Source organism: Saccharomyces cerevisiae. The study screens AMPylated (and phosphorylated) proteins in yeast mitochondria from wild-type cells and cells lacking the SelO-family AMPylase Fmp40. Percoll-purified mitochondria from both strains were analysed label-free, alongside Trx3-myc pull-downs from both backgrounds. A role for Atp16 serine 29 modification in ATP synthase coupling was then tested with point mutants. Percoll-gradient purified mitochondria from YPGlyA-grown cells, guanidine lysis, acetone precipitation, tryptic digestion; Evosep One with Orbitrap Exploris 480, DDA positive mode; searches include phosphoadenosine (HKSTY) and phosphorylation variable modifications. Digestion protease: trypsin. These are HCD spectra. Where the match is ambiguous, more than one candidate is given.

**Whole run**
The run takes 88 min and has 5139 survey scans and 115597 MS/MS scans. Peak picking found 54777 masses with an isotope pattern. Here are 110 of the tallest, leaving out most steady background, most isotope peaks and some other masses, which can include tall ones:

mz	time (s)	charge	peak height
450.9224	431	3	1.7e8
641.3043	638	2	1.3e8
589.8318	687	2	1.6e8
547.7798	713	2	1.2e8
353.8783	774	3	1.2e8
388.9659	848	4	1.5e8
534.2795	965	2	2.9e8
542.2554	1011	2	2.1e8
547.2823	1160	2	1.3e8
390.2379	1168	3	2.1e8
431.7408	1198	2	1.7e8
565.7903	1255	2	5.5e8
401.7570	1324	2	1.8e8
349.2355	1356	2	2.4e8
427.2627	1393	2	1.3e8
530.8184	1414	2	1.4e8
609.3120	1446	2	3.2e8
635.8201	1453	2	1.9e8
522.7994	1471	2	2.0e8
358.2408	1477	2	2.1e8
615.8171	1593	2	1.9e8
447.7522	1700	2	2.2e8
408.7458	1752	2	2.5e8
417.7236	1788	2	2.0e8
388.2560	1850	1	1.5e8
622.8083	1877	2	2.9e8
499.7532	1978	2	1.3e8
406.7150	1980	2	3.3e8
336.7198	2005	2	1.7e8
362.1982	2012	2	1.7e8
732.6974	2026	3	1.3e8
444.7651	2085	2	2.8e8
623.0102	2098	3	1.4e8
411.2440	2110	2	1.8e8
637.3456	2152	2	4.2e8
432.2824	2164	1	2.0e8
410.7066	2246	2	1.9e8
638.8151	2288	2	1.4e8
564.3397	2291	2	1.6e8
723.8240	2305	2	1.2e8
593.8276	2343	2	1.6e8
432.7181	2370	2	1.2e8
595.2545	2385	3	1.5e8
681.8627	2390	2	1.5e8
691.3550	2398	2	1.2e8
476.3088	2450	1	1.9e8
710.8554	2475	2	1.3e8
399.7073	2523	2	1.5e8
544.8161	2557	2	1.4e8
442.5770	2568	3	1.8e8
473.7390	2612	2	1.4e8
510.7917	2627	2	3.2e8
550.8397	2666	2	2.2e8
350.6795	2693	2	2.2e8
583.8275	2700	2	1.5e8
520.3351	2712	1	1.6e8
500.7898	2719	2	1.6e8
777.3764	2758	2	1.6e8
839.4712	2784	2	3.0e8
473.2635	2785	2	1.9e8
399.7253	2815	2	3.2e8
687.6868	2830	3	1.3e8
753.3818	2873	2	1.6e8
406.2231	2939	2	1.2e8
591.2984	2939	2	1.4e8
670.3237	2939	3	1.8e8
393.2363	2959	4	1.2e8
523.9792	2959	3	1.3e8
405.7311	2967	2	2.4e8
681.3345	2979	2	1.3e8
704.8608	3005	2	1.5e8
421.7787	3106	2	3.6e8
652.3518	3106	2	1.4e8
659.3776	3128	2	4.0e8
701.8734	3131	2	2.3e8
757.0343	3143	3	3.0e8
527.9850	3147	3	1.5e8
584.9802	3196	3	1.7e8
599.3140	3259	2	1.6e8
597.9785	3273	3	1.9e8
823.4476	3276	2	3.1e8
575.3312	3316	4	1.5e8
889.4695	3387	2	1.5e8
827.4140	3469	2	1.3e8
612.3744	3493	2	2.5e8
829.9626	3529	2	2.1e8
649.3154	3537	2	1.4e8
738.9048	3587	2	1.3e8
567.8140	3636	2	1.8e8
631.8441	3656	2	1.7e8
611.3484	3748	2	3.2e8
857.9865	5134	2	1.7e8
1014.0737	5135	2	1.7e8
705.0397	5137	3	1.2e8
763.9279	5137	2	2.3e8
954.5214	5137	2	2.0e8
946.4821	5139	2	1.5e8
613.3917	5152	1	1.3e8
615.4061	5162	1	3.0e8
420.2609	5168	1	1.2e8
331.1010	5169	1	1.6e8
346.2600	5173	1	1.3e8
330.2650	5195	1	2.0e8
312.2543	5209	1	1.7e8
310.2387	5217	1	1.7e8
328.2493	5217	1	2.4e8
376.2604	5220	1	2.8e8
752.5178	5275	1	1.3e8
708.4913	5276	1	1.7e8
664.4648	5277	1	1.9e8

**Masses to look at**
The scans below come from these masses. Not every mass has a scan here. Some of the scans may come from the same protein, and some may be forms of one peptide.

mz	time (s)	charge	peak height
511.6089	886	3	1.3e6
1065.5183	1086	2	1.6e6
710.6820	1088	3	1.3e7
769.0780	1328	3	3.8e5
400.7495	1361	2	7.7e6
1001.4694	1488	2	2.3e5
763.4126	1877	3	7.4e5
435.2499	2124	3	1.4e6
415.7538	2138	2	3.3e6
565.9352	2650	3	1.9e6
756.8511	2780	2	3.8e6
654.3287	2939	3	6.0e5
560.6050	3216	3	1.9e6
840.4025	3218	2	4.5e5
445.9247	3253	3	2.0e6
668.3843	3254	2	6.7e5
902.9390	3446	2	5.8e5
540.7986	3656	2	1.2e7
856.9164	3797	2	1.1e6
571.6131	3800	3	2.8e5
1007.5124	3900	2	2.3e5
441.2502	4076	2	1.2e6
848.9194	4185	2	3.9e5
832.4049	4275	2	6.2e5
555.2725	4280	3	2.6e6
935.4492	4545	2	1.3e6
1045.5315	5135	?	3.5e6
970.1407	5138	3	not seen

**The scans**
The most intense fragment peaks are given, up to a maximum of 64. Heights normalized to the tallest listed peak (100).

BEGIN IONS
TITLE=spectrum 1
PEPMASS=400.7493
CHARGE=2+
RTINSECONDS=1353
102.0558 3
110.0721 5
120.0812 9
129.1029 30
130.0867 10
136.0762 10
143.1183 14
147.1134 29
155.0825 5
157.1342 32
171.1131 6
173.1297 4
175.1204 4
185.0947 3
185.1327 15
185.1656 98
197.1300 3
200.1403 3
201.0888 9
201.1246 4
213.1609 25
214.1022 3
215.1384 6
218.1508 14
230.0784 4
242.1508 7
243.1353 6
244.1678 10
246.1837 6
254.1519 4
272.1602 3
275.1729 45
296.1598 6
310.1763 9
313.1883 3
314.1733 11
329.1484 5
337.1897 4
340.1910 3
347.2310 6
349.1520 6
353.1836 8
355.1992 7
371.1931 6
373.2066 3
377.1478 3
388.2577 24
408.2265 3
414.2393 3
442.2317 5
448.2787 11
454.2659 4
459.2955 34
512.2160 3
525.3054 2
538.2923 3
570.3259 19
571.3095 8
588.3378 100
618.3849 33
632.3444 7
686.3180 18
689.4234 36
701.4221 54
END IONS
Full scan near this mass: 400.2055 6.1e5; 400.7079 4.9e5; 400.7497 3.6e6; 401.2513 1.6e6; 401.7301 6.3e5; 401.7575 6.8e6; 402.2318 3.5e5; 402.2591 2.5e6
Annotation:
147.1134	y1
218.1508	y2
275.1729	y3
388.2577	y4
459.2955	y5
588.3378	y6
701.4221	y7
213.1609	b2
129.1029	y1-H2O
130.0867	y1-NH3
200.1403	y2-H2O
201.1246	y2-NH3
570.3259	y6-H2O
571.3095	y6-NH3
185.1656	a2
143.1183	int(LG-CO)
171.1131	int(LG)
201.0888	int(EA)
215.1384	int(LE-CO)
242.1508	int(ALG)
243.1353	int(LE)
296.1598	int(LEA-H2O)
313.1883	int(ALGA)
314.1733	int(LEA)
371.1931	int(EALG)
102.0558	immonium E
Peptide call: VLEALGAK
P(correct): 0.99

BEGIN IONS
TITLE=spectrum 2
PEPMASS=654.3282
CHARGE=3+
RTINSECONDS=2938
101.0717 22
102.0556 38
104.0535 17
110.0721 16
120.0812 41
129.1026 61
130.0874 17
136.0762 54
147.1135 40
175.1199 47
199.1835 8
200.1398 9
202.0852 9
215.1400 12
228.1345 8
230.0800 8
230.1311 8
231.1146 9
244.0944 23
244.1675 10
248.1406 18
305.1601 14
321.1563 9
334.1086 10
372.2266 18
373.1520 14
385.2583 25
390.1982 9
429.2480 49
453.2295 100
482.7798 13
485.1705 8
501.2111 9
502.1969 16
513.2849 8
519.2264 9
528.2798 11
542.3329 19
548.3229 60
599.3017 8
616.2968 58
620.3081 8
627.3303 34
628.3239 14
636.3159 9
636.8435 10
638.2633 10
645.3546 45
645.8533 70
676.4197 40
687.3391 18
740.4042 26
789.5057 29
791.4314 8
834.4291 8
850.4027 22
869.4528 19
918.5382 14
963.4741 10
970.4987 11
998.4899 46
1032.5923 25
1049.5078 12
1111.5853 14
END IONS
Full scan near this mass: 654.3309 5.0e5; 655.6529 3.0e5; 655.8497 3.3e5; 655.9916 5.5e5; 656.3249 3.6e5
Annotation:
147.1135	y1
390.1982	y3
616.2968	y5
687.3391	y6
850.4027	y7
963.4741	y8
513.2849	b4
627.3303	b5
740.4042	b6
869.4528	b7
998.4899	b8
1111.5853	b9
129.1026	y1-H2O
130.0874	y1-NH3
248.1406	b4-H2O^2
305.1601	b5-H2O^2
970.4987	a8
102.0556	immonium E
136.0762	immonium Y
Peptide call: RNELNLEELYAPENEK
P(correct): 0.99

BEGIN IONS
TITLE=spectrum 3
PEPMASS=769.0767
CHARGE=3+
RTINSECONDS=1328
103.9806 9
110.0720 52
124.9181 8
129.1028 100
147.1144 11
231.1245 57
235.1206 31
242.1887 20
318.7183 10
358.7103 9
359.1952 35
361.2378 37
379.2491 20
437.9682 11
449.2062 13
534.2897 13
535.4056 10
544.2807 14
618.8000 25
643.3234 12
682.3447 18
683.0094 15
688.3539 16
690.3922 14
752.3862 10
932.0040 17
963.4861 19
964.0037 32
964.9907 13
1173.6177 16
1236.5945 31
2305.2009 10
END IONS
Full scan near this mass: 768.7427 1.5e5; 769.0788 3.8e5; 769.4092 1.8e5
Annotation:
147.1144	y1
359.1952	y3
1236.5945	y11
618.8000	y11^2
963.4861	y17^2
688.3539	y18^3
242.1887	b2
379.2491	b3
129.1028	y1-H2O
361.2378	b3-H2O
964.9907	b17-NH3^2
449.2062	int(PSYT)
690.3922	int(PSYTLK)
110.0720	immonium H
Peptide call: IKHPSYTLKPGDM[+15.9949]FSVKPDK selected as M+1
P(correct): 0.85
Other possibilities: none of these (confidence 0.15)

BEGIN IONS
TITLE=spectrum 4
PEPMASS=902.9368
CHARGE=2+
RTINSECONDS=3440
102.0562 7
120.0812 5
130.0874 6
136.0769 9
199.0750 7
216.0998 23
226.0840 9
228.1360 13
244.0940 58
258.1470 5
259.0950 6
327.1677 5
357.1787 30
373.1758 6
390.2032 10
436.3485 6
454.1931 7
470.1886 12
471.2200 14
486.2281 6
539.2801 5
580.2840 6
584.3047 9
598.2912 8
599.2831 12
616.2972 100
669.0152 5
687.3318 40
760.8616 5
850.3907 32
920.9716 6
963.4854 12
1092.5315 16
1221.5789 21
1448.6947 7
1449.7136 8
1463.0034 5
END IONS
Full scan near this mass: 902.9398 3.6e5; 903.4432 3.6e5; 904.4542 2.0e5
Relative to scan 2, this peptide measures about 156.10 Da lighter. Recurring here: that scan's y3, y5, y6, y7 and y8. Shifted by that mass: that scan's b4 to 357.1787 (b3 here), b5 to 471.2200 (b4 here), b6 to 584.3047 (b5 here).
Annotation:
390.2032	y3
616.2972	y5
687.3318	y6
850.3907	y7
963.4854	y8
1092.5315	y9
1221.5789	y10
1448.6947	y12
244.0940	b2
357.1787	b3
471.2200	b4
584.3047	b5
130.0874	y1-NH3
258.1470	y2-H2O
373.1758	y3-NH3
598.2912	y5-H2O
226.0840	b2-H2O
454.1931	b4-NH3
216.0998	a2
228.1360	int(LN)
259.0950	int(EE)
470.1886	int(PENE)
102.0562	immonium E
136.0769	immonium Y
Peptide call: NELNLEELYAPENEK
P(correct): 0.99

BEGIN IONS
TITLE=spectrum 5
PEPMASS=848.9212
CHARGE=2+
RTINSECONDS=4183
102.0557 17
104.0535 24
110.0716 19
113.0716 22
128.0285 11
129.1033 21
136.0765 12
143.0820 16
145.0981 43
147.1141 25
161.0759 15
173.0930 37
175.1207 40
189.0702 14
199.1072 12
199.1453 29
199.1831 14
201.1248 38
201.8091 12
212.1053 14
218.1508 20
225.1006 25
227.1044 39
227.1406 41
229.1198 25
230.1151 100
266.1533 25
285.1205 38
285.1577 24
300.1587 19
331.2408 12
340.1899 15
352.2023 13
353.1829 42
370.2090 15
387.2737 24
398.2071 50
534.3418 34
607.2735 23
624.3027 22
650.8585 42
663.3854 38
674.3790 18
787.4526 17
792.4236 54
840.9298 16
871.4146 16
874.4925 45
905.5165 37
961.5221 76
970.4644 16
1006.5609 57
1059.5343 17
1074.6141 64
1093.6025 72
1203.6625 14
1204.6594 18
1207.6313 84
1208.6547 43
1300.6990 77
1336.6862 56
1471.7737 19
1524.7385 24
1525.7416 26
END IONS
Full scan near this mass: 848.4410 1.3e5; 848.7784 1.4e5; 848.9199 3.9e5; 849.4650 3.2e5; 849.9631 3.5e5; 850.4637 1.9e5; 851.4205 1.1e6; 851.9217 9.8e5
Annotation:
175.1207	y1
387.2737	y3
534.3418	y4
663.3854	y5
792.4236	y6
905.5165	y7
1006.5609	y8
1093.6025	y9
1207.6313	y10
1336.6862	y11
1524.7385	y13
173.0930	b2
230.1151	b3
212.1053	b3-H2O
145.0981	a2
102.0557	immonium E
104.0535	immonium M
1525.7416	y13 isotope
Peptide call: TAGMENSTLEEFLVR
P(correct): 0.99

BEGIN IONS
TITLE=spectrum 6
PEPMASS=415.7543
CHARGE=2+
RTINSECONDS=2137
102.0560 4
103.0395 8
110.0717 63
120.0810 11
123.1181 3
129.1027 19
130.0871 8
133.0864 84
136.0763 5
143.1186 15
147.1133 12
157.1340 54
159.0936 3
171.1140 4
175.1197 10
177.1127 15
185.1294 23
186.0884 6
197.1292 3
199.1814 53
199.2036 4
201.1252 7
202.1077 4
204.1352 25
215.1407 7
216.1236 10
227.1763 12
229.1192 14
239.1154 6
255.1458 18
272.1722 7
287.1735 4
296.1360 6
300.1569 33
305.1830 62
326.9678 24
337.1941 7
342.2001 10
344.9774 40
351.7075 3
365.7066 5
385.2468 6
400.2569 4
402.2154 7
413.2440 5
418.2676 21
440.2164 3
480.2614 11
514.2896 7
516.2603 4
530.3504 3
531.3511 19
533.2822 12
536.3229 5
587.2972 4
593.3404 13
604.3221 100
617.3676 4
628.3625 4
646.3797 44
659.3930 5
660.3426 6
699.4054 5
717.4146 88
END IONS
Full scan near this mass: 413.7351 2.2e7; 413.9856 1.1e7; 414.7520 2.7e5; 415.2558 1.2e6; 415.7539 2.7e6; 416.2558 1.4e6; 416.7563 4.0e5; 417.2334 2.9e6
Annotation:
147.1133	y1
204.1352	y2
305.1830	y3
418.2676	y4
531.3511	y5
646.3797	y6
717.4146	y7
185.1294	b2
300.1569	b3
413.2440	b4
129.1027	y1-H2O
130.0871	y1-NH3
287.1735	y3-H2O
400.2569	y4-H2O
201.1252	y4-NH3^2
628.3625	y6-H2O
699.4054	y7-H2O
157.1340	a2
385.2468	a4
Peptide call: IADLLTGK
P(correct): 0.99

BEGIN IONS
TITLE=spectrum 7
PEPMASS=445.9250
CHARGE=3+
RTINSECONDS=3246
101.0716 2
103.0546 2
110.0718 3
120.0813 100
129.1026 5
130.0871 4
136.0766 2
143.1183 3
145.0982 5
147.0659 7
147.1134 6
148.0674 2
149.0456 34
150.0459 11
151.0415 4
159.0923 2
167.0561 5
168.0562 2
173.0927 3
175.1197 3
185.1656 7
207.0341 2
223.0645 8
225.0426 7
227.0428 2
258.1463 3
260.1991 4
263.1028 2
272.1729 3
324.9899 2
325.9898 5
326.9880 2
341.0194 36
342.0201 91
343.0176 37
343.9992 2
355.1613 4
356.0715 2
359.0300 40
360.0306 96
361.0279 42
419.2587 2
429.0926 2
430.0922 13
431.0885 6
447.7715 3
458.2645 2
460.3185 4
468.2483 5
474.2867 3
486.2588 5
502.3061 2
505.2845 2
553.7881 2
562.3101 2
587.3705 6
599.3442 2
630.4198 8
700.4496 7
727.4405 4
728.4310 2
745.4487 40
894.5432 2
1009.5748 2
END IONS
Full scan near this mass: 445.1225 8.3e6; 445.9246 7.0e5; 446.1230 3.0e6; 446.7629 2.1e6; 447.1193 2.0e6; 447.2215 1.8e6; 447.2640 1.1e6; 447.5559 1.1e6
Annotation:
175.1197	y1
474.2867	y3
587.3705	y4
700.4496	y5
419.2587	y6^2
894.5432	y7
447.7715	y7^2
1009.5748	y8
505.2845	y8^2
562.3101	y9^2
553.7881	y9-NH3^2
185.1656	a2
110.0718	immonium H
159.0923	immonium W
Peptide call: IVNN[+0.9840]GHLLWIR
P(correct): 0.90

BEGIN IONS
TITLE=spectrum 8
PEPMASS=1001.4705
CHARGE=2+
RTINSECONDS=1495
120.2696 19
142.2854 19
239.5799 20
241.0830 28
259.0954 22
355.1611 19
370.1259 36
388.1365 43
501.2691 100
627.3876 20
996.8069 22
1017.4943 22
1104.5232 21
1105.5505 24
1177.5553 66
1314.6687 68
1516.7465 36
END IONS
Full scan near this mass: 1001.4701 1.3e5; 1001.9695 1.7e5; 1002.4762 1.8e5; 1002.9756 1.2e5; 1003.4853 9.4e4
Annotation:
501.2691	y4
1017.4943	y9
1104.5232	y10
1314.6687	y12
259.0954	b2
388.1365	b3
241.0830	b2-H2O
370.1259	b3-H2O
355.1611	int(EQP)
Peptide call: EEEVNSPLSSTAEQPEQK
P(correct): 0.90

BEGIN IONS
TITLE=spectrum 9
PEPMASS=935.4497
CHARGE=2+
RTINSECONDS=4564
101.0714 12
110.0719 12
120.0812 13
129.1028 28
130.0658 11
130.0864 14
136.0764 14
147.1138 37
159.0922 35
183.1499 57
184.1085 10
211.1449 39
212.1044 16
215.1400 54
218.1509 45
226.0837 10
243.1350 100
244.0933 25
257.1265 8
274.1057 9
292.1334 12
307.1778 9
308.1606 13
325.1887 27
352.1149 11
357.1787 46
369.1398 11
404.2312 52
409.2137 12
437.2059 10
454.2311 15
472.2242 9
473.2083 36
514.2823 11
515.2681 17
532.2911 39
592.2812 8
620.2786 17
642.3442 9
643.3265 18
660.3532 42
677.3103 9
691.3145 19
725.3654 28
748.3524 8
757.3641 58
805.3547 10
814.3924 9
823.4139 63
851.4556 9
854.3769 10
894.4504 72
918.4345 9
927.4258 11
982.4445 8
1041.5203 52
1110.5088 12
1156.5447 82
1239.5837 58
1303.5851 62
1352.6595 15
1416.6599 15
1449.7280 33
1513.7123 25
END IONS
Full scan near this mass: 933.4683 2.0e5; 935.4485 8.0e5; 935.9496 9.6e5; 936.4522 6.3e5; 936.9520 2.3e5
Annotation:
147.1138	y1
218.1509	y2
404.2312	y3
532.2911	y4
660.3532	y5
823.4139	y6
894.4504	y7
1041.5203	y8
1156.5447	y9
1303.5851	y10
1416.6599	y11
1513.7123	y12
757.3641	y12^2
814.3924	y13^2
243.1350	b2
357.1787	b3
454.2311	b4
129.1028	y1-H2O
130.0864	y1-NH3
514.2823	y4-H2O
515.2681	y4-NH3
643.3265	y5-NH3
1239.5837	y10-CH4SO
1449.7280	y12-CH4SO
725.3654	y12-CH4SO^2
748.3524	y12-H2O^2
437.2059	b4-NH3
215.1400	a2
183.1499	int(PL-CO)
184.1085	int(NP-CO)
211.1449	int(PL)
212.1044	int(NP)
226.0837	int(EN-H2O)
244.0933	int(EN)
257.1265	int(QQ)
325.1887	int(NPL)
472.2242	int(NPLM[+15.9949])
473.2083	int(PLM[+15.9949]D)
620.2786	int(PLM[+15.9949]DF)
691.3145	int(PLM[+15.9949]DFA)
101.0714	immonium Q
120.0812	immonium F
136.0764	immonium Y
159.0922	immonium W
Peptide call: IENPLM[+15.9949]DFAYQQWAK
P(correct): 0.99

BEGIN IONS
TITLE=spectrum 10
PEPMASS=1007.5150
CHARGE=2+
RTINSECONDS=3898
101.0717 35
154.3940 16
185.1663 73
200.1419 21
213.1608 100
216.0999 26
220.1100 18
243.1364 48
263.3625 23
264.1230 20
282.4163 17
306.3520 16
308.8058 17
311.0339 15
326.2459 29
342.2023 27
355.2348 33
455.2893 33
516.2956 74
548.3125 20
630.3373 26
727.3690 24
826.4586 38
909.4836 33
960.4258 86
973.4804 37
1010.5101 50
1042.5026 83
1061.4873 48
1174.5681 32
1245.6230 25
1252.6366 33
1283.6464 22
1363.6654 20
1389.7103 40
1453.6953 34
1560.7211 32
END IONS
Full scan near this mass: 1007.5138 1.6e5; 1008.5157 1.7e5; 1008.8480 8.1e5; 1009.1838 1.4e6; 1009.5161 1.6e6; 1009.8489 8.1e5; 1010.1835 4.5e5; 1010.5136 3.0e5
Annotation:
960.4258	y9
1061.4873	y10
1174.5681	y11
1560.7211	y14
355.2348	b3
101.0717	immonium Q
Peptide call: LLQVWEAITPTEGEGQDK
P(correct): 0.90

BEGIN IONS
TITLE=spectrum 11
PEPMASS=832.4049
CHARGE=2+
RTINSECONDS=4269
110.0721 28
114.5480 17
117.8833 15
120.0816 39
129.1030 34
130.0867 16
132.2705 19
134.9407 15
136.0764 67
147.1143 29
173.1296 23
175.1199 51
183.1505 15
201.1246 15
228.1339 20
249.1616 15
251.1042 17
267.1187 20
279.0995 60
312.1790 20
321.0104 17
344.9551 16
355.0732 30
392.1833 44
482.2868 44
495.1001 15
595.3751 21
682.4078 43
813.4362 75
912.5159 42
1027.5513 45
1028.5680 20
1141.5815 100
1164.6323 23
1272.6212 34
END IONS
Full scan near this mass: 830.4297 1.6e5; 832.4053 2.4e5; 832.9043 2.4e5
Annotation:
175.1199	y1
312.1790	y2
482.2868	y4
595.3751	y5
682.4078	y6
813.4362	y7
912.5159	y8
1027.5513	y9
1141.5815	y10
1272.6212	y11
279.0995	b2
392.1833	b3
251.1042	a2
173.1296	int(SL-CO)
201.1246	int(SL)
110.0721	immonium H
136.0764	immonium Y
Peptide call: YDLMNDVMSLGIHR
P(correct): 0.99

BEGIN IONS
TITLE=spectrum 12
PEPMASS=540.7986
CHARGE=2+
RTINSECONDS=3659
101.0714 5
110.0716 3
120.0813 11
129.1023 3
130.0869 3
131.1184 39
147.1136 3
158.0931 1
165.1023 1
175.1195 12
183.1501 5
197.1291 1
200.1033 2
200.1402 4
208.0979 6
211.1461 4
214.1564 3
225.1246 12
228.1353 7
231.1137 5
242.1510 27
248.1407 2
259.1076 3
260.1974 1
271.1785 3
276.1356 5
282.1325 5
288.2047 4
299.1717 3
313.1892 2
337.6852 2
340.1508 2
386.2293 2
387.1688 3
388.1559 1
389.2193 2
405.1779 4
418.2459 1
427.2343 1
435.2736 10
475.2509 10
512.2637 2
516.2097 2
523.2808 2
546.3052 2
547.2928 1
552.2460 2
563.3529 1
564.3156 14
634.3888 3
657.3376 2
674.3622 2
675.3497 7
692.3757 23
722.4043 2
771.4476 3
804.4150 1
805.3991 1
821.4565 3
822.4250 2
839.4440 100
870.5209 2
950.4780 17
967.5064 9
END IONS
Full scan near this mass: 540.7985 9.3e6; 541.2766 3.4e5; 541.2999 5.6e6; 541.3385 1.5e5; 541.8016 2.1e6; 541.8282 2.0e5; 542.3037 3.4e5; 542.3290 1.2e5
Annotation:
175.1195	y1
288.2047	y2
435.2736	y3
564.3156	y4
692.3757	y5
839.4440	y6
967.5064	y7
242.1510	b2
389.2193	b3
158.0931	y1-NH3
271.1785	y2-NH3
418.2459	y3-NH3
546.3052	y4-H2O
547.2928	y4-NH3
674.3622	y5-H2O
675.3497	y5-NH3
337.6852	y5-H2O^2
822.4250	y6-NH3
950.4780	y7-NH3
475.2509	y7-H2O^2
225.1246	b2-NH3
214.1564	a2
248.1407	int(QF-CO)
276.1356	int(QF)
387.1688	int(FQE-H2O)
405.1779	int(FQE)
552.2460	int(FQEF)
101.0714	immonium Q
120.0813	immonium F
Peptide call: LQFQEFLR
P(correct): 0.99

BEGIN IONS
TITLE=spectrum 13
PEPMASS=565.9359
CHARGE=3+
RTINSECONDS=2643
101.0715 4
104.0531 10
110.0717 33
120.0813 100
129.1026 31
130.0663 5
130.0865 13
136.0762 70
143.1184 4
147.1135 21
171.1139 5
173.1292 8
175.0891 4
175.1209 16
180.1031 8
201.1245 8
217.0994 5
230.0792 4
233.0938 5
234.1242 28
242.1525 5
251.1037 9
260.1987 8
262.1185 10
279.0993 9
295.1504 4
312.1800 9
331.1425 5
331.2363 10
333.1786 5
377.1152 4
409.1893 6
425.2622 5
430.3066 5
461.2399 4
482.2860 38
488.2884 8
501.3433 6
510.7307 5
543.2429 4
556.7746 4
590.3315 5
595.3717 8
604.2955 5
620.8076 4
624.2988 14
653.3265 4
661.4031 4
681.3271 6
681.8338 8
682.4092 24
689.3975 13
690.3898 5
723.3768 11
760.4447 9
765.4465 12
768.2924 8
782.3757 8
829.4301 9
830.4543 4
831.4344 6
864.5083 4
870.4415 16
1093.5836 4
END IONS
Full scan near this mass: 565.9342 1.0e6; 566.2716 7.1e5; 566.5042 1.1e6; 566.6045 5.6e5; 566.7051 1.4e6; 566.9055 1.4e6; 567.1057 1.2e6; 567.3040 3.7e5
Relative to scan 11, this peptide measures about 31.99 Da heavier. Recurring here: scan 11's b2, y1, y2, y4, y5 and y6.
Annotation:
175.1209	y1
312.1800	y2
425.2622	y3
482.2860	y4
595.3717	y5
682.4092	y6
279.0993	b2
768.2924	b6
295.1504	y2-NH3
765.4465	y7-CH4SO
864.5083	y8-CH4SO
1093.5836	y10-CH4SO
251.1037	a2
377.1152	int(M[+15.9949]ND)
104.0531	immonium M
110.0717	immonium H
136.0762	immonium Y
Peptide call: YDLM[+15.9949]NDVM[+15.9949]SLGIHR
P(correct): 0.99
Likely also present: KINFSVFPGHQGGPHNHTIGAMAVALK (5+, m/z 566.50): y1 147.1135, y2 260.1987, y3 331.2363, y4 430.3066, y5 501.3433, b5 590.3315, y8 760.4447

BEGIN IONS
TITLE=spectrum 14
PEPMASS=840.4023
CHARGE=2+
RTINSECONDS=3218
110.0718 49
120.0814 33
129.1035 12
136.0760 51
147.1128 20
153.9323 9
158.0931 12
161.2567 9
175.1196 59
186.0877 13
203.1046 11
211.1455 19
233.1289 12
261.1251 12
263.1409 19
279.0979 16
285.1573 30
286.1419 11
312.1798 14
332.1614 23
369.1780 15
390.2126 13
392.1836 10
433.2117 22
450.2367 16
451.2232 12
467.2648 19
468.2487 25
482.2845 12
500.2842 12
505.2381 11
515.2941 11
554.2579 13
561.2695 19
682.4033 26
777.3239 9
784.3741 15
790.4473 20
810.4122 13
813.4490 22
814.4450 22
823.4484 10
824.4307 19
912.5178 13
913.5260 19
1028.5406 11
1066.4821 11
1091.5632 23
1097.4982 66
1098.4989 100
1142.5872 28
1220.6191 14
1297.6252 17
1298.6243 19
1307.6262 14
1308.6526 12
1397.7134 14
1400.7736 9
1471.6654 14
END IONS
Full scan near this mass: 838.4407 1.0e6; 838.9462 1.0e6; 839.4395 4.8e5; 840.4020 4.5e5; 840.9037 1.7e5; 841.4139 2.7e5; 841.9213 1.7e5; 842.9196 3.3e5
Compared with scan 13, this peptide measures about 16.00 Da lighter. Recurring here: that scan's b2, y1, y2, y4 and y6.
Annotation:
175.1196	y1
312.1798	y2
482.2845	y4
682.4033	y6
813.4490	y7
912.5178	y8
279.0979	b2
392.1836	b3
158.0931	y1-NH3
110.0718	immonium H
136.0760	immonium Y
814.4450	y7 isotope
Peptide call: YDLM[+15.9949]NDVMSLGIHR
P(correct): 0.99

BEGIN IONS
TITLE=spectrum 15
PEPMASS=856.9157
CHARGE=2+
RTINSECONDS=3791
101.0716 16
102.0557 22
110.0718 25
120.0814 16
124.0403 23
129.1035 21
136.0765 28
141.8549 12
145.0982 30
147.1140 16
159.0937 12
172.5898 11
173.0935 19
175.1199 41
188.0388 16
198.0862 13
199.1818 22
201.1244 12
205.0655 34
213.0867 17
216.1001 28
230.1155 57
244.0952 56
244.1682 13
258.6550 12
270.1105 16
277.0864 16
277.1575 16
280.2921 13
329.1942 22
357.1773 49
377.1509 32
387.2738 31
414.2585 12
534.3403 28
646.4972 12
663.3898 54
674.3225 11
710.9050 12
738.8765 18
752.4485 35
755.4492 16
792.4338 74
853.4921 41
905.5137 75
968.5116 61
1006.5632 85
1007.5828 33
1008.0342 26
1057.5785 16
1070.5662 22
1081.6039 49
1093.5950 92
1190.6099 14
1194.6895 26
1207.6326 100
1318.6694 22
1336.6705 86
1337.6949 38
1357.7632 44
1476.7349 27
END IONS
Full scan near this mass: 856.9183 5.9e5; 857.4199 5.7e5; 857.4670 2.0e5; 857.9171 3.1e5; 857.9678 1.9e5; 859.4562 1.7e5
Compared with scan 5, this peptide measures about 15.99 Da heavier. The peaks in common include that scan's y4, y5, y6, y7, y8, y9, y10 and y11.
Annotation:
175.1199	y1
387.2738	y3
534.3403	y4
663.3898	y5
792.4338	y6
905.5137	y7
1006.5632	y8
1093.5950	y9
1207.6326	y10
1336.6705	y11
173.0935	b2
230.1155	b3
377.1509	b4
1190.6099	y10-NH3
1318.6694	y11-H2O
1476.7349	y13-CH4SO
145.0982	a2
205.0655	int(GM[+15.9949])
277.0864	int(M[+15.9949]E)
102.0557	immonium E
120.0814	immonium F
Peptide call: TAGM[+15.9949]ENSTLEEFLVR
P(correct): 0.99
Likely also present: NEIYLIDTPGIGVPGR (2+, m/z 857.47): b2 244.0952, y3 329.1942, b3 357.1773, y8 752.4485, y9 853.4921, y11 1081.6039, y12 1194.6895, y13 1357.7632

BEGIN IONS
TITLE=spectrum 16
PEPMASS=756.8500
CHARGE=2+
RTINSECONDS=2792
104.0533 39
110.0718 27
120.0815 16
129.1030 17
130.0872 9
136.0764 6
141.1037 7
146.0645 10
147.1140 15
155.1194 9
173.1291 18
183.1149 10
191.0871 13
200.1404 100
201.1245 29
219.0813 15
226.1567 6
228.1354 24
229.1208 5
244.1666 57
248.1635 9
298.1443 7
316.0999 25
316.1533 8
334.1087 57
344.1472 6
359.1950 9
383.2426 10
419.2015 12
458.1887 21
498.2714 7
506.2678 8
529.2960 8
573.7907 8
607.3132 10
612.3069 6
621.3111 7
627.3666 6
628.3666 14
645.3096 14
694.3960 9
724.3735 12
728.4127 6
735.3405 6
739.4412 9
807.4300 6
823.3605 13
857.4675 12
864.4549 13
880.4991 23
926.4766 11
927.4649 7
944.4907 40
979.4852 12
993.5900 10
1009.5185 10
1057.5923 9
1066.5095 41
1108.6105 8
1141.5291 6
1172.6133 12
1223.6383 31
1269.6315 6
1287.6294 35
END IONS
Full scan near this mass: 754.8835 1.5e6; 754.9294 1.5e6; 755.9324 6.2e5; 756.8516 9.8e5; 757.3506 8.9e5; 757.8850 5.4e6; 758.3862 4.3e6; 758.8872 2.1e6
Annotation:
147.1140	y1
244.1666	y2
359.1950	y3
506.2678	y4
607.3132	y5
807.4300	y7
864.4549	y8
979.4852	y9
1066.5095	y10
219.0813	b2
334.1087	b3
129.1030	y1-H2O
130.0872	y1-NH3
226.1567	y2-H2O
316.0999	b3-H2O
191.0871	a2
298.1443	int(SDI-H2O)
316.1533	int(SDI)
104.0533	immonium M
120.0815	immonium F
Peptide call: MSDISDGSLTFDPK
P(correct): 0.99

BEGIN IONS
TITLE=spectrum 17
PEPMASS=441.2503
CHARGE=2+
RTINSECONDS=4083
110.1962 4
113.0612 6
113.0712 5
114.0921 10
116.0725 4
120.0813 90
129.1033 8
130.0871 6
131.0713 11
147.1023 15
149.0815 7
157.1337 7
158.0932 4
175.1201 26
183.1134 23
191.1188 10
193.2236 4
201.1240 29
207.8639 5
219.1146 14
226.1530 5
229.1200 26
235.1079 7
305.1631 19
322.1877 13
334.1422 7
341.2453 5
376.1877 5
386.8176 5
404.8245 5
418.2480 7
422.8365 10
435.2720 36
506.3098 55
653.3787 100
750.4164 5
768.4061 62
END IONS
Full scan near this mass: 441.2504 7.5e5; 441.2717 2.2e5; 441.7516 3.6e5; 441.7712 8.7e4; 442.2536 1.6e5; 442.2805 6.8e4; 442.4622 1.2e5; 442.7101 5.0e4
Annotation:
175.1201	y1
322.1877	y2
435.2720	y3
506.3098	y4
653.3787	y5
768.4061	y6
229.1200	b2
376.1877	b3
158.0932	y1-NH3
305.1631	y2-NH3
418.2480	y3-NH3
201.1240	a2
191.1188	int(FA-CO)
219.1146	int(FA)
334.1422	int(DFA)
120.0813	immonium F
Peptide call: LDFALFR
P(correct): 0.99

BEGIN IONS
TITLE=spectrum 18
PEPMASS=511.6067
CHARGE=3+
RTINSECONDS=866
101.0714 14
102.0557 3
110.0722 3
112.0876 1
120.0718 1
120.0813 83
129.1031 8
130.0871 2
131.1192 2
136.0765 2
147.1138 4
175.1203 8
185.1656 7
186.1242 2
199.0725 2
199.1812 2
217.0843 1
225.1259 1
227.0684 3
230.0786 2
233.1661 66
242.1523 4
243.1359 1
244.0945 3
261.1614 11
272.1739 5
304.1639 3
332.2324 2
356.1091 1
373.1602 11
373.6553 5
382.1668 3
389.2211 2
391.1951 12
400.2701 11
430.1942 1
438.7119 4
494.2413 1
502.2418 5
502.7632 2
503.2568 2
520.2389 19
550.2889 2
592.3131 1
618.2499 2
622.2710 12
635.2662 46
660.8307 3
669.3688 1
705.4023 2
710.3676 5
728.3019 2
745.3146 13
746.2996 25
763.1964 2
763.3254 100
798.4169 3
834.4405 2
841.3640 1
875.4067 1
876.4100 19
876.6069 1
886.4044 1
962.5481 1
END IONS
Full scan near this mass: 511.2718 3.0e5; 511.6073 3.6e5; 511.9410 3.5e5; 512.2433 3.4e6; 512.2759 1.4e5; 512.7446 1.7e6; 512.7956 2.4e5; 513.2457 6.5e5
Annotation:
147.1138	y1
332.2324	y3
592.3131	y5
705.4023	y6
834.4405	y7
962.5481	y8
660.8307	y11^2
710.3676	y12^2
129.1031	y1-H2O
130.0871	y1-NH3
185.1656	a2
102.0557	immonium E
Peptide call: IVDNEKELMEGKK
P(correct): 0.90

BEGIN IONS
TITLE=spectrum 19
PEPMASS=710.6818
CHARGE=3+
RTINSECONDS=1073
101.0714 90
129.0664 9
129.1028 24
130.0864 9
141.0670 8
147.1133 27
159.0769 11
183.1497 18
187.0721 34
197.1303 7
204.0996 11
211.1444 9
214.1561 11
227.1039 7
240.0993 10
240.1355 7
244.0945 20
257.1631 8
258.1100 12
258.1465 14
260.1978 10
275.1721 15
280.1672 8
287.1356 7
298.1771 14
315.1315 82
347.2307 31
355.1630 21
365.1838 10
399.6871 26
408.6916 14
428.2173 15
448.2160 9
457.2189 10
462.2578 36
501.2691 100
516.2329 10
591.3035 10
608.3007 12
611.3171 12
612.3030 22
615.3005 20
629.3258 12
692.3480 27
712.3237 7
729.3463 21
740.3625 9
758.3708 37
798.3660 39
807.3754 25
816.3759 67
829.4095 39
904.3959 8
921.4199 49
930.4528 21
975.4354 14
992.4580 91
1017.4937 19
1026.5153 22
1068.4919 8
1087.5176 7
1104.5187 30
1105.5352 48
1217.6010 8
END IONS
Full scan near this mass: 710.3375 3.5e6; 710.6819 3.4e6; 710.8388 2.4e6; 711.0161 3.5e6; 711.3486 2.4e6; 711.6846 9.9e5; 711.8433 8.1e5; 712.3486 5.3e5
Compared with scan 8, the neutral mass is about 128.10 Da heavier. The peaks in common include that scan's y4, y9 and y10. Shifted by that mass: that scan's b3 to 516.2329 (b4 here).
Annotation:
147.1133	y1
275.1721	y2
501.2691	y4
629.3258	y5
758.3708	y6
829.4095	y7
930.4528	y8
1017.4937	y9
1104.5187	y10
1217.6010	y11
258.1465	b2
516.2329	b4
615.3005	b5
729.3463	b6
816.3759	b7
408.6916	b7^2
457.2189	b8^2
1026.5153	b9
992.4580	b18^2
129.1028	y1-H2O
130.0864	y1-NH3
257.1631	y2-H2O
611.3171	y5-H2O
612.3030	y5-NH3
740.3625	y6-H2O
692.3480	y13-H2O^2
240.1355	b2-H2O
712.3237	b6-NH3
798.3660	b7-H2O
399.6871	b7-H2O^2
448.2160	b8-H2O^2
183.1497	int(PL-CO)
211.1444	int(PL)
227.1039	int(PE)
240.0993	int(EQ-H2O)
258.1100	int(EQ)
280.1672	int(SPL-H2O)
298.1771	int(SPL)
355.1630	int(EQP)
101.0714	immonium Q
Peptide call: KEEEVNSPLSSTAEQPEQK
P(correct): 0.99

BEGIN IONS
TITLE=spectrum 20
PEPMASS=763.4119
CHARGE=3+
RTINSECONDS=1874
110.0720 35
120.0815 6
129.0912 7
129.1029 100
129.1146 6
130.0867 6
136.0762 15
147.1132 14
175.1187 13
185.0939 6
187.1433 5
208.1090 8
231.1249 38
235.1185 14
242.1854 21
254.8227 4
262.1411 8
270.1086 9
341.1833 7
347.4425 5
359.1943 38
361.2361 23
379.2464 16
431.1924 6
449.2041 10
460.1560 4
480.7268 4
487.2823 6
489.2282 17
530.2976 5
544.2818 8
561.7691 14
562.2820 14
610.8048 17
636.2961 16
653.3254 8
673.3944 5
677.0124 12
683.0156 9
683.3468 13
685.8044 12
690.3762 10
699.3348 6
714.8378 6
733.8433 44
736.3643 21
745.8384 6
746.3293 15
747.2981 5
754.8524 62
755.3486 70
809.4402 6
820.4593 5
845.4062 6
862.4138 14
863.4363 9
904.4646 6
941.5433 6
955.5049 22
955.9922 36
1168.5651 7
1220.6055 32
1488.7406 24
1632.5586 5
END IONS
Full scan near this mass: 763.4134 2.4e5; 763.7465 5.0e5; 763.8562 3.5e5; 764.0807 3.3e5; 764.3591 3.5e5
Annotation:
147.1132	y1
262.1411	y2
359.1943	y3
487.2823	y4
673.3944	y6
820.4593	y7
562.2820	y10^2
1220.6055	y11
610.8048	y11^2
863.4363	y15^2
955.5049	y17^2
683.0156	y18^3
242.1854	b2
379.2464	b3
129.1029	y1-H2O
130.0867	y1-NH3
341.1833	y3-H2O
361.2361	b3-H2O
809.4402	b7-H2O
270.1086	int(PGD)
449.2041	int(PSYT)
110.0720	immonium H
120.0815	immonium F
136.0762	immonium Y
683.3468	y18^3 isotope
Peptide call: IKHPSYTLKPGDMFSVKPDK
P(correct): 0.99

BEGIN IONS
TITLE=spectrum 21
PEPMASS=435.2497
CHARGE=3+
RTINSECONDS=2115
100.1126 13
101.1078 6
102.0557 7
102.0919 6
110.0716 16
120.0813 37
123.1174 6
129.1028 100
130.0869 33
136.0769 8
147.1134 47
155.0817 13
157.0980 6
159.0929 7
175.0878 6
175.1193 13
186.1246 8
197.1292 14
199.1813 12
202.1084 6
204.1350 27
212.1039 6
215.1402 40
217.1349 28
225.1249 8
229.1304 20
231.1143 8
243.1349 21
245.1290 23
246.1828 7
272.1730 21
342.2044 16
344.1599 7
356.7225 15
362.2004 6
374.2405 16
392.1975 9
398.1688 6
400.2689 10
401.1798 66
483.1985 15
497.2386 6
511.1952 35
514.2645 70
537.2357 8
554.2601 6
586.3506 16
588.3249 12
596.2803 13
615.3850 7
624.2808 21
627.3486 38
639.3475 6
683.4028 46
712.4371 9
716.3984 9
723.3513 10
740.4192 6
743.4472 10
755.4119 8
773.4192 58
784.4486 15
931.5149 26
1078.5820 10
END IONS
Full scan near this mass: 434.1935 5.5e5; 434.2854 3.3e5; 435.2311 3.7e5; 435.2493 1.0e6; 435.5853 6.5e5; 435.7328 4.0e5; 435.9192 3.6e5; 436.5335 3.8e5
Annotation:
175.1193	y1
272.1730	y2
400.2689	y3
586.3506	y4
683.4028	y5
342.2044	y5^2
784.4486	y6
931.5149	y7
1078.5820	y8
588.3249	y9^2
101.1078	a1
120.0813	immonium F
159.0929	immonium W
Peptide call: KPFFTPWKPR
P(correct): 0.99

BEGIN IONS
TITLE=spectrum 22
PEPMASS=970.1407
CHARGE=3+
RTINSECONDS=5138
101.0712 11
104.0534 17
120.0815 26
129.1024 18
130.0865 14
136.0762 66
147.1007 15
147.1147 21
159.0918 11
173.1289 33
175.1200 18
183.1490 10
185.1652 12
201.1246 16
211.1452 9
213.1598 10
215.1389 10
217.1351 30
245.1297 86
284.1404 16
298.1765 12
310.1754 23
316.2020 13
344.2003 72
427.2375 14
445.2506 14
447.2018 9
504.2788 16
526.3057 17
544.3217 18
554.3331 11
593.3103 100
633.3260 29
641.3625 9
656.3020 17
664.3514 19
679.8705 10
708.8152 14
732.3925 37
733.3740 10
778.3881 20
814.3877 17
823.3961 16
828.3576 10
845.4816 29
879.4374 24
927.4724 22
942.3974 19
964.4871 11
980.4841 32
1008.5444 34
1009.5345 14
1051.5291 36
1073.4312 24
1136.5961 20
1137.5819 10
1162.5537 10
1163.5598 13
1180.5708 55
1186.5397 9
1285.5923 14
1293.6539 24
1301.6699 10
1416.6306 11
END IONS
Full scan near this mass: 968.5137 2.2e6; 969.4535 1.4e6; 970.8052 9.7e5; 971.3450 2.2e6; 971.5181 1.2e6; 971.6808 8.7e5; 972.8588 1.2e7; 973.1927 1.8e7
Annotation:
175.1200	y1
504.2788	y4
633.3260	y5
732.3925	y6
845.4816	y7
1008.5444	y8
1136.5961	y9
213.1598	b2
185.1652	a2
101.0712	immonium Q
104.0534	immonium M
136.0762	immonium Y
Peptide call: VLPVM[+15.9949]GSMIANDYDSYQYLVESIER
P(correct): 0.20
Other possibilities: VLPVMGSM[+15.9949]IANDYDSYQYLVESIER (confidence 0.20); none of these (confidence 0.60)

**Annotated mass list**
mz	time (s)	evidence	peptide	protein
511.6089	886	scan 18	IVDNEKELMEGKK	ATP25
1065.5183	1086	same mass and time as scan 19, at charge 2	KEEEVNSPLSSTAEQPEQK	a variant or close relative of COQ5
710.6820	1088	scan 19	KEEEVNSPLSSTAEQPEQK	a variant or close relative of COQ5
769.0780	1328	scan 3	IKHPSYTLKPGDM[+15.9949]FSVKPDK selected as M+1	NAM9
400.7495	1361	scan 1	VLEALGAK	NAM9
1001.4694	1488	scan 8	EEEVNSPLSSTAEQPEQK	a variant or close relative of COQ5
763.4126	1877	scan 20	IKHPSYTLKPGDMFSVKPDK	NAM9
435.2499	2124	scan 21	KPFFTPWKPR	NAM9
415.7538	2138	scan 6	IADLLTGK	ATP25
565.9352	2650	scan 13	YDLM[+15.9949]NDVM[+15.9949]SLGIHR	COQ5
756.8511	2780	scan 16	MSDISDGSLTFDPK	NAM9
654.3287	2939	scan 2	RNELNLEELYAPENEK	ATP25
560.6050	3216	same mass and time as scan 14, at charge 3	YDLM[+15.9949]NDVMSLGIHR	COQ5
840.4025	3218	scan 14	YDLM[+15.9949]NDVMSLGIHR	COQ5
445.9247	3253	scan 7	IVNN[+0.9840]GHLLWIR	ATP25
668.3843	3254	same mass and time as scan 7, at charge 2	IVNN[+0.9840]GHLLWIR	ATP25
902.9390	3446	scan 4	NELNLEELYAPENEK	ATP25
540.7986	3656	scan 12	LQFQEFLR	NAM9
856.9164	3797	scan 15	TAGM[+15.9949]ENSTLEEFLVR	ATP25
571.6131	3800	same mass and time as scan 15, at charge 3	TAGM[+15.9949]ENSTLEEFLVR	ATP25
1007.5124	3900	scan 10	LLQVWEAITPTEGEGQDK	ATP25
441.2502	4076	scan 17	LDFALFR	NAM9
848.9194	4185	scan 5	TAGMENSTLEEFLVR	ATP25
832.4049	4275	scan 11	YDLMNDVMSLGIHR	COQ5
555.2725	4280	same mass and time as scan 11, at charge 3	YDLMNDVMSLGIHR	COQ5
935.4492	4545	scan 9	IENPLM[+15.9949]DFAYQQWAK	COQ5
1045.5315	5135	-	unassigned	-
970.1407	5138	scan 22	VLPVM[+15.9949]GSMIANDYDSYQYLVESIER (only a guess)	COQ5, if the peptide is right

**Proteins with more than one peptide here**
- Scans 1, 3, 12, 16, 17, 20 and 21: 6 peptides of Small ribosomal subunit protein uS4m (NAM9, P27929). These scans cover residues 105-111, 137-164, 215-222, 362-375 and 419-428 of its 486 residues.
- Scans 2, 4, 5, 6, 7, 10, 15 and 18: 7 peptides of ATPase synthesis protein 25, mitochondrial (ATP25, Q03153). These scans cover residues 72-84, 107-114, 237-252, 524-541, 563-573 and 593-607 of its 612 residues.
- Scans 8, 9, 11, 13, 14 and 19: 4 peptides of 2-methoxy-6-polyprenyl-1,4-benzoquinol methylase, mitochondrial (COQ5, P49017) or of its close relatives. Scan 22 may belong here too.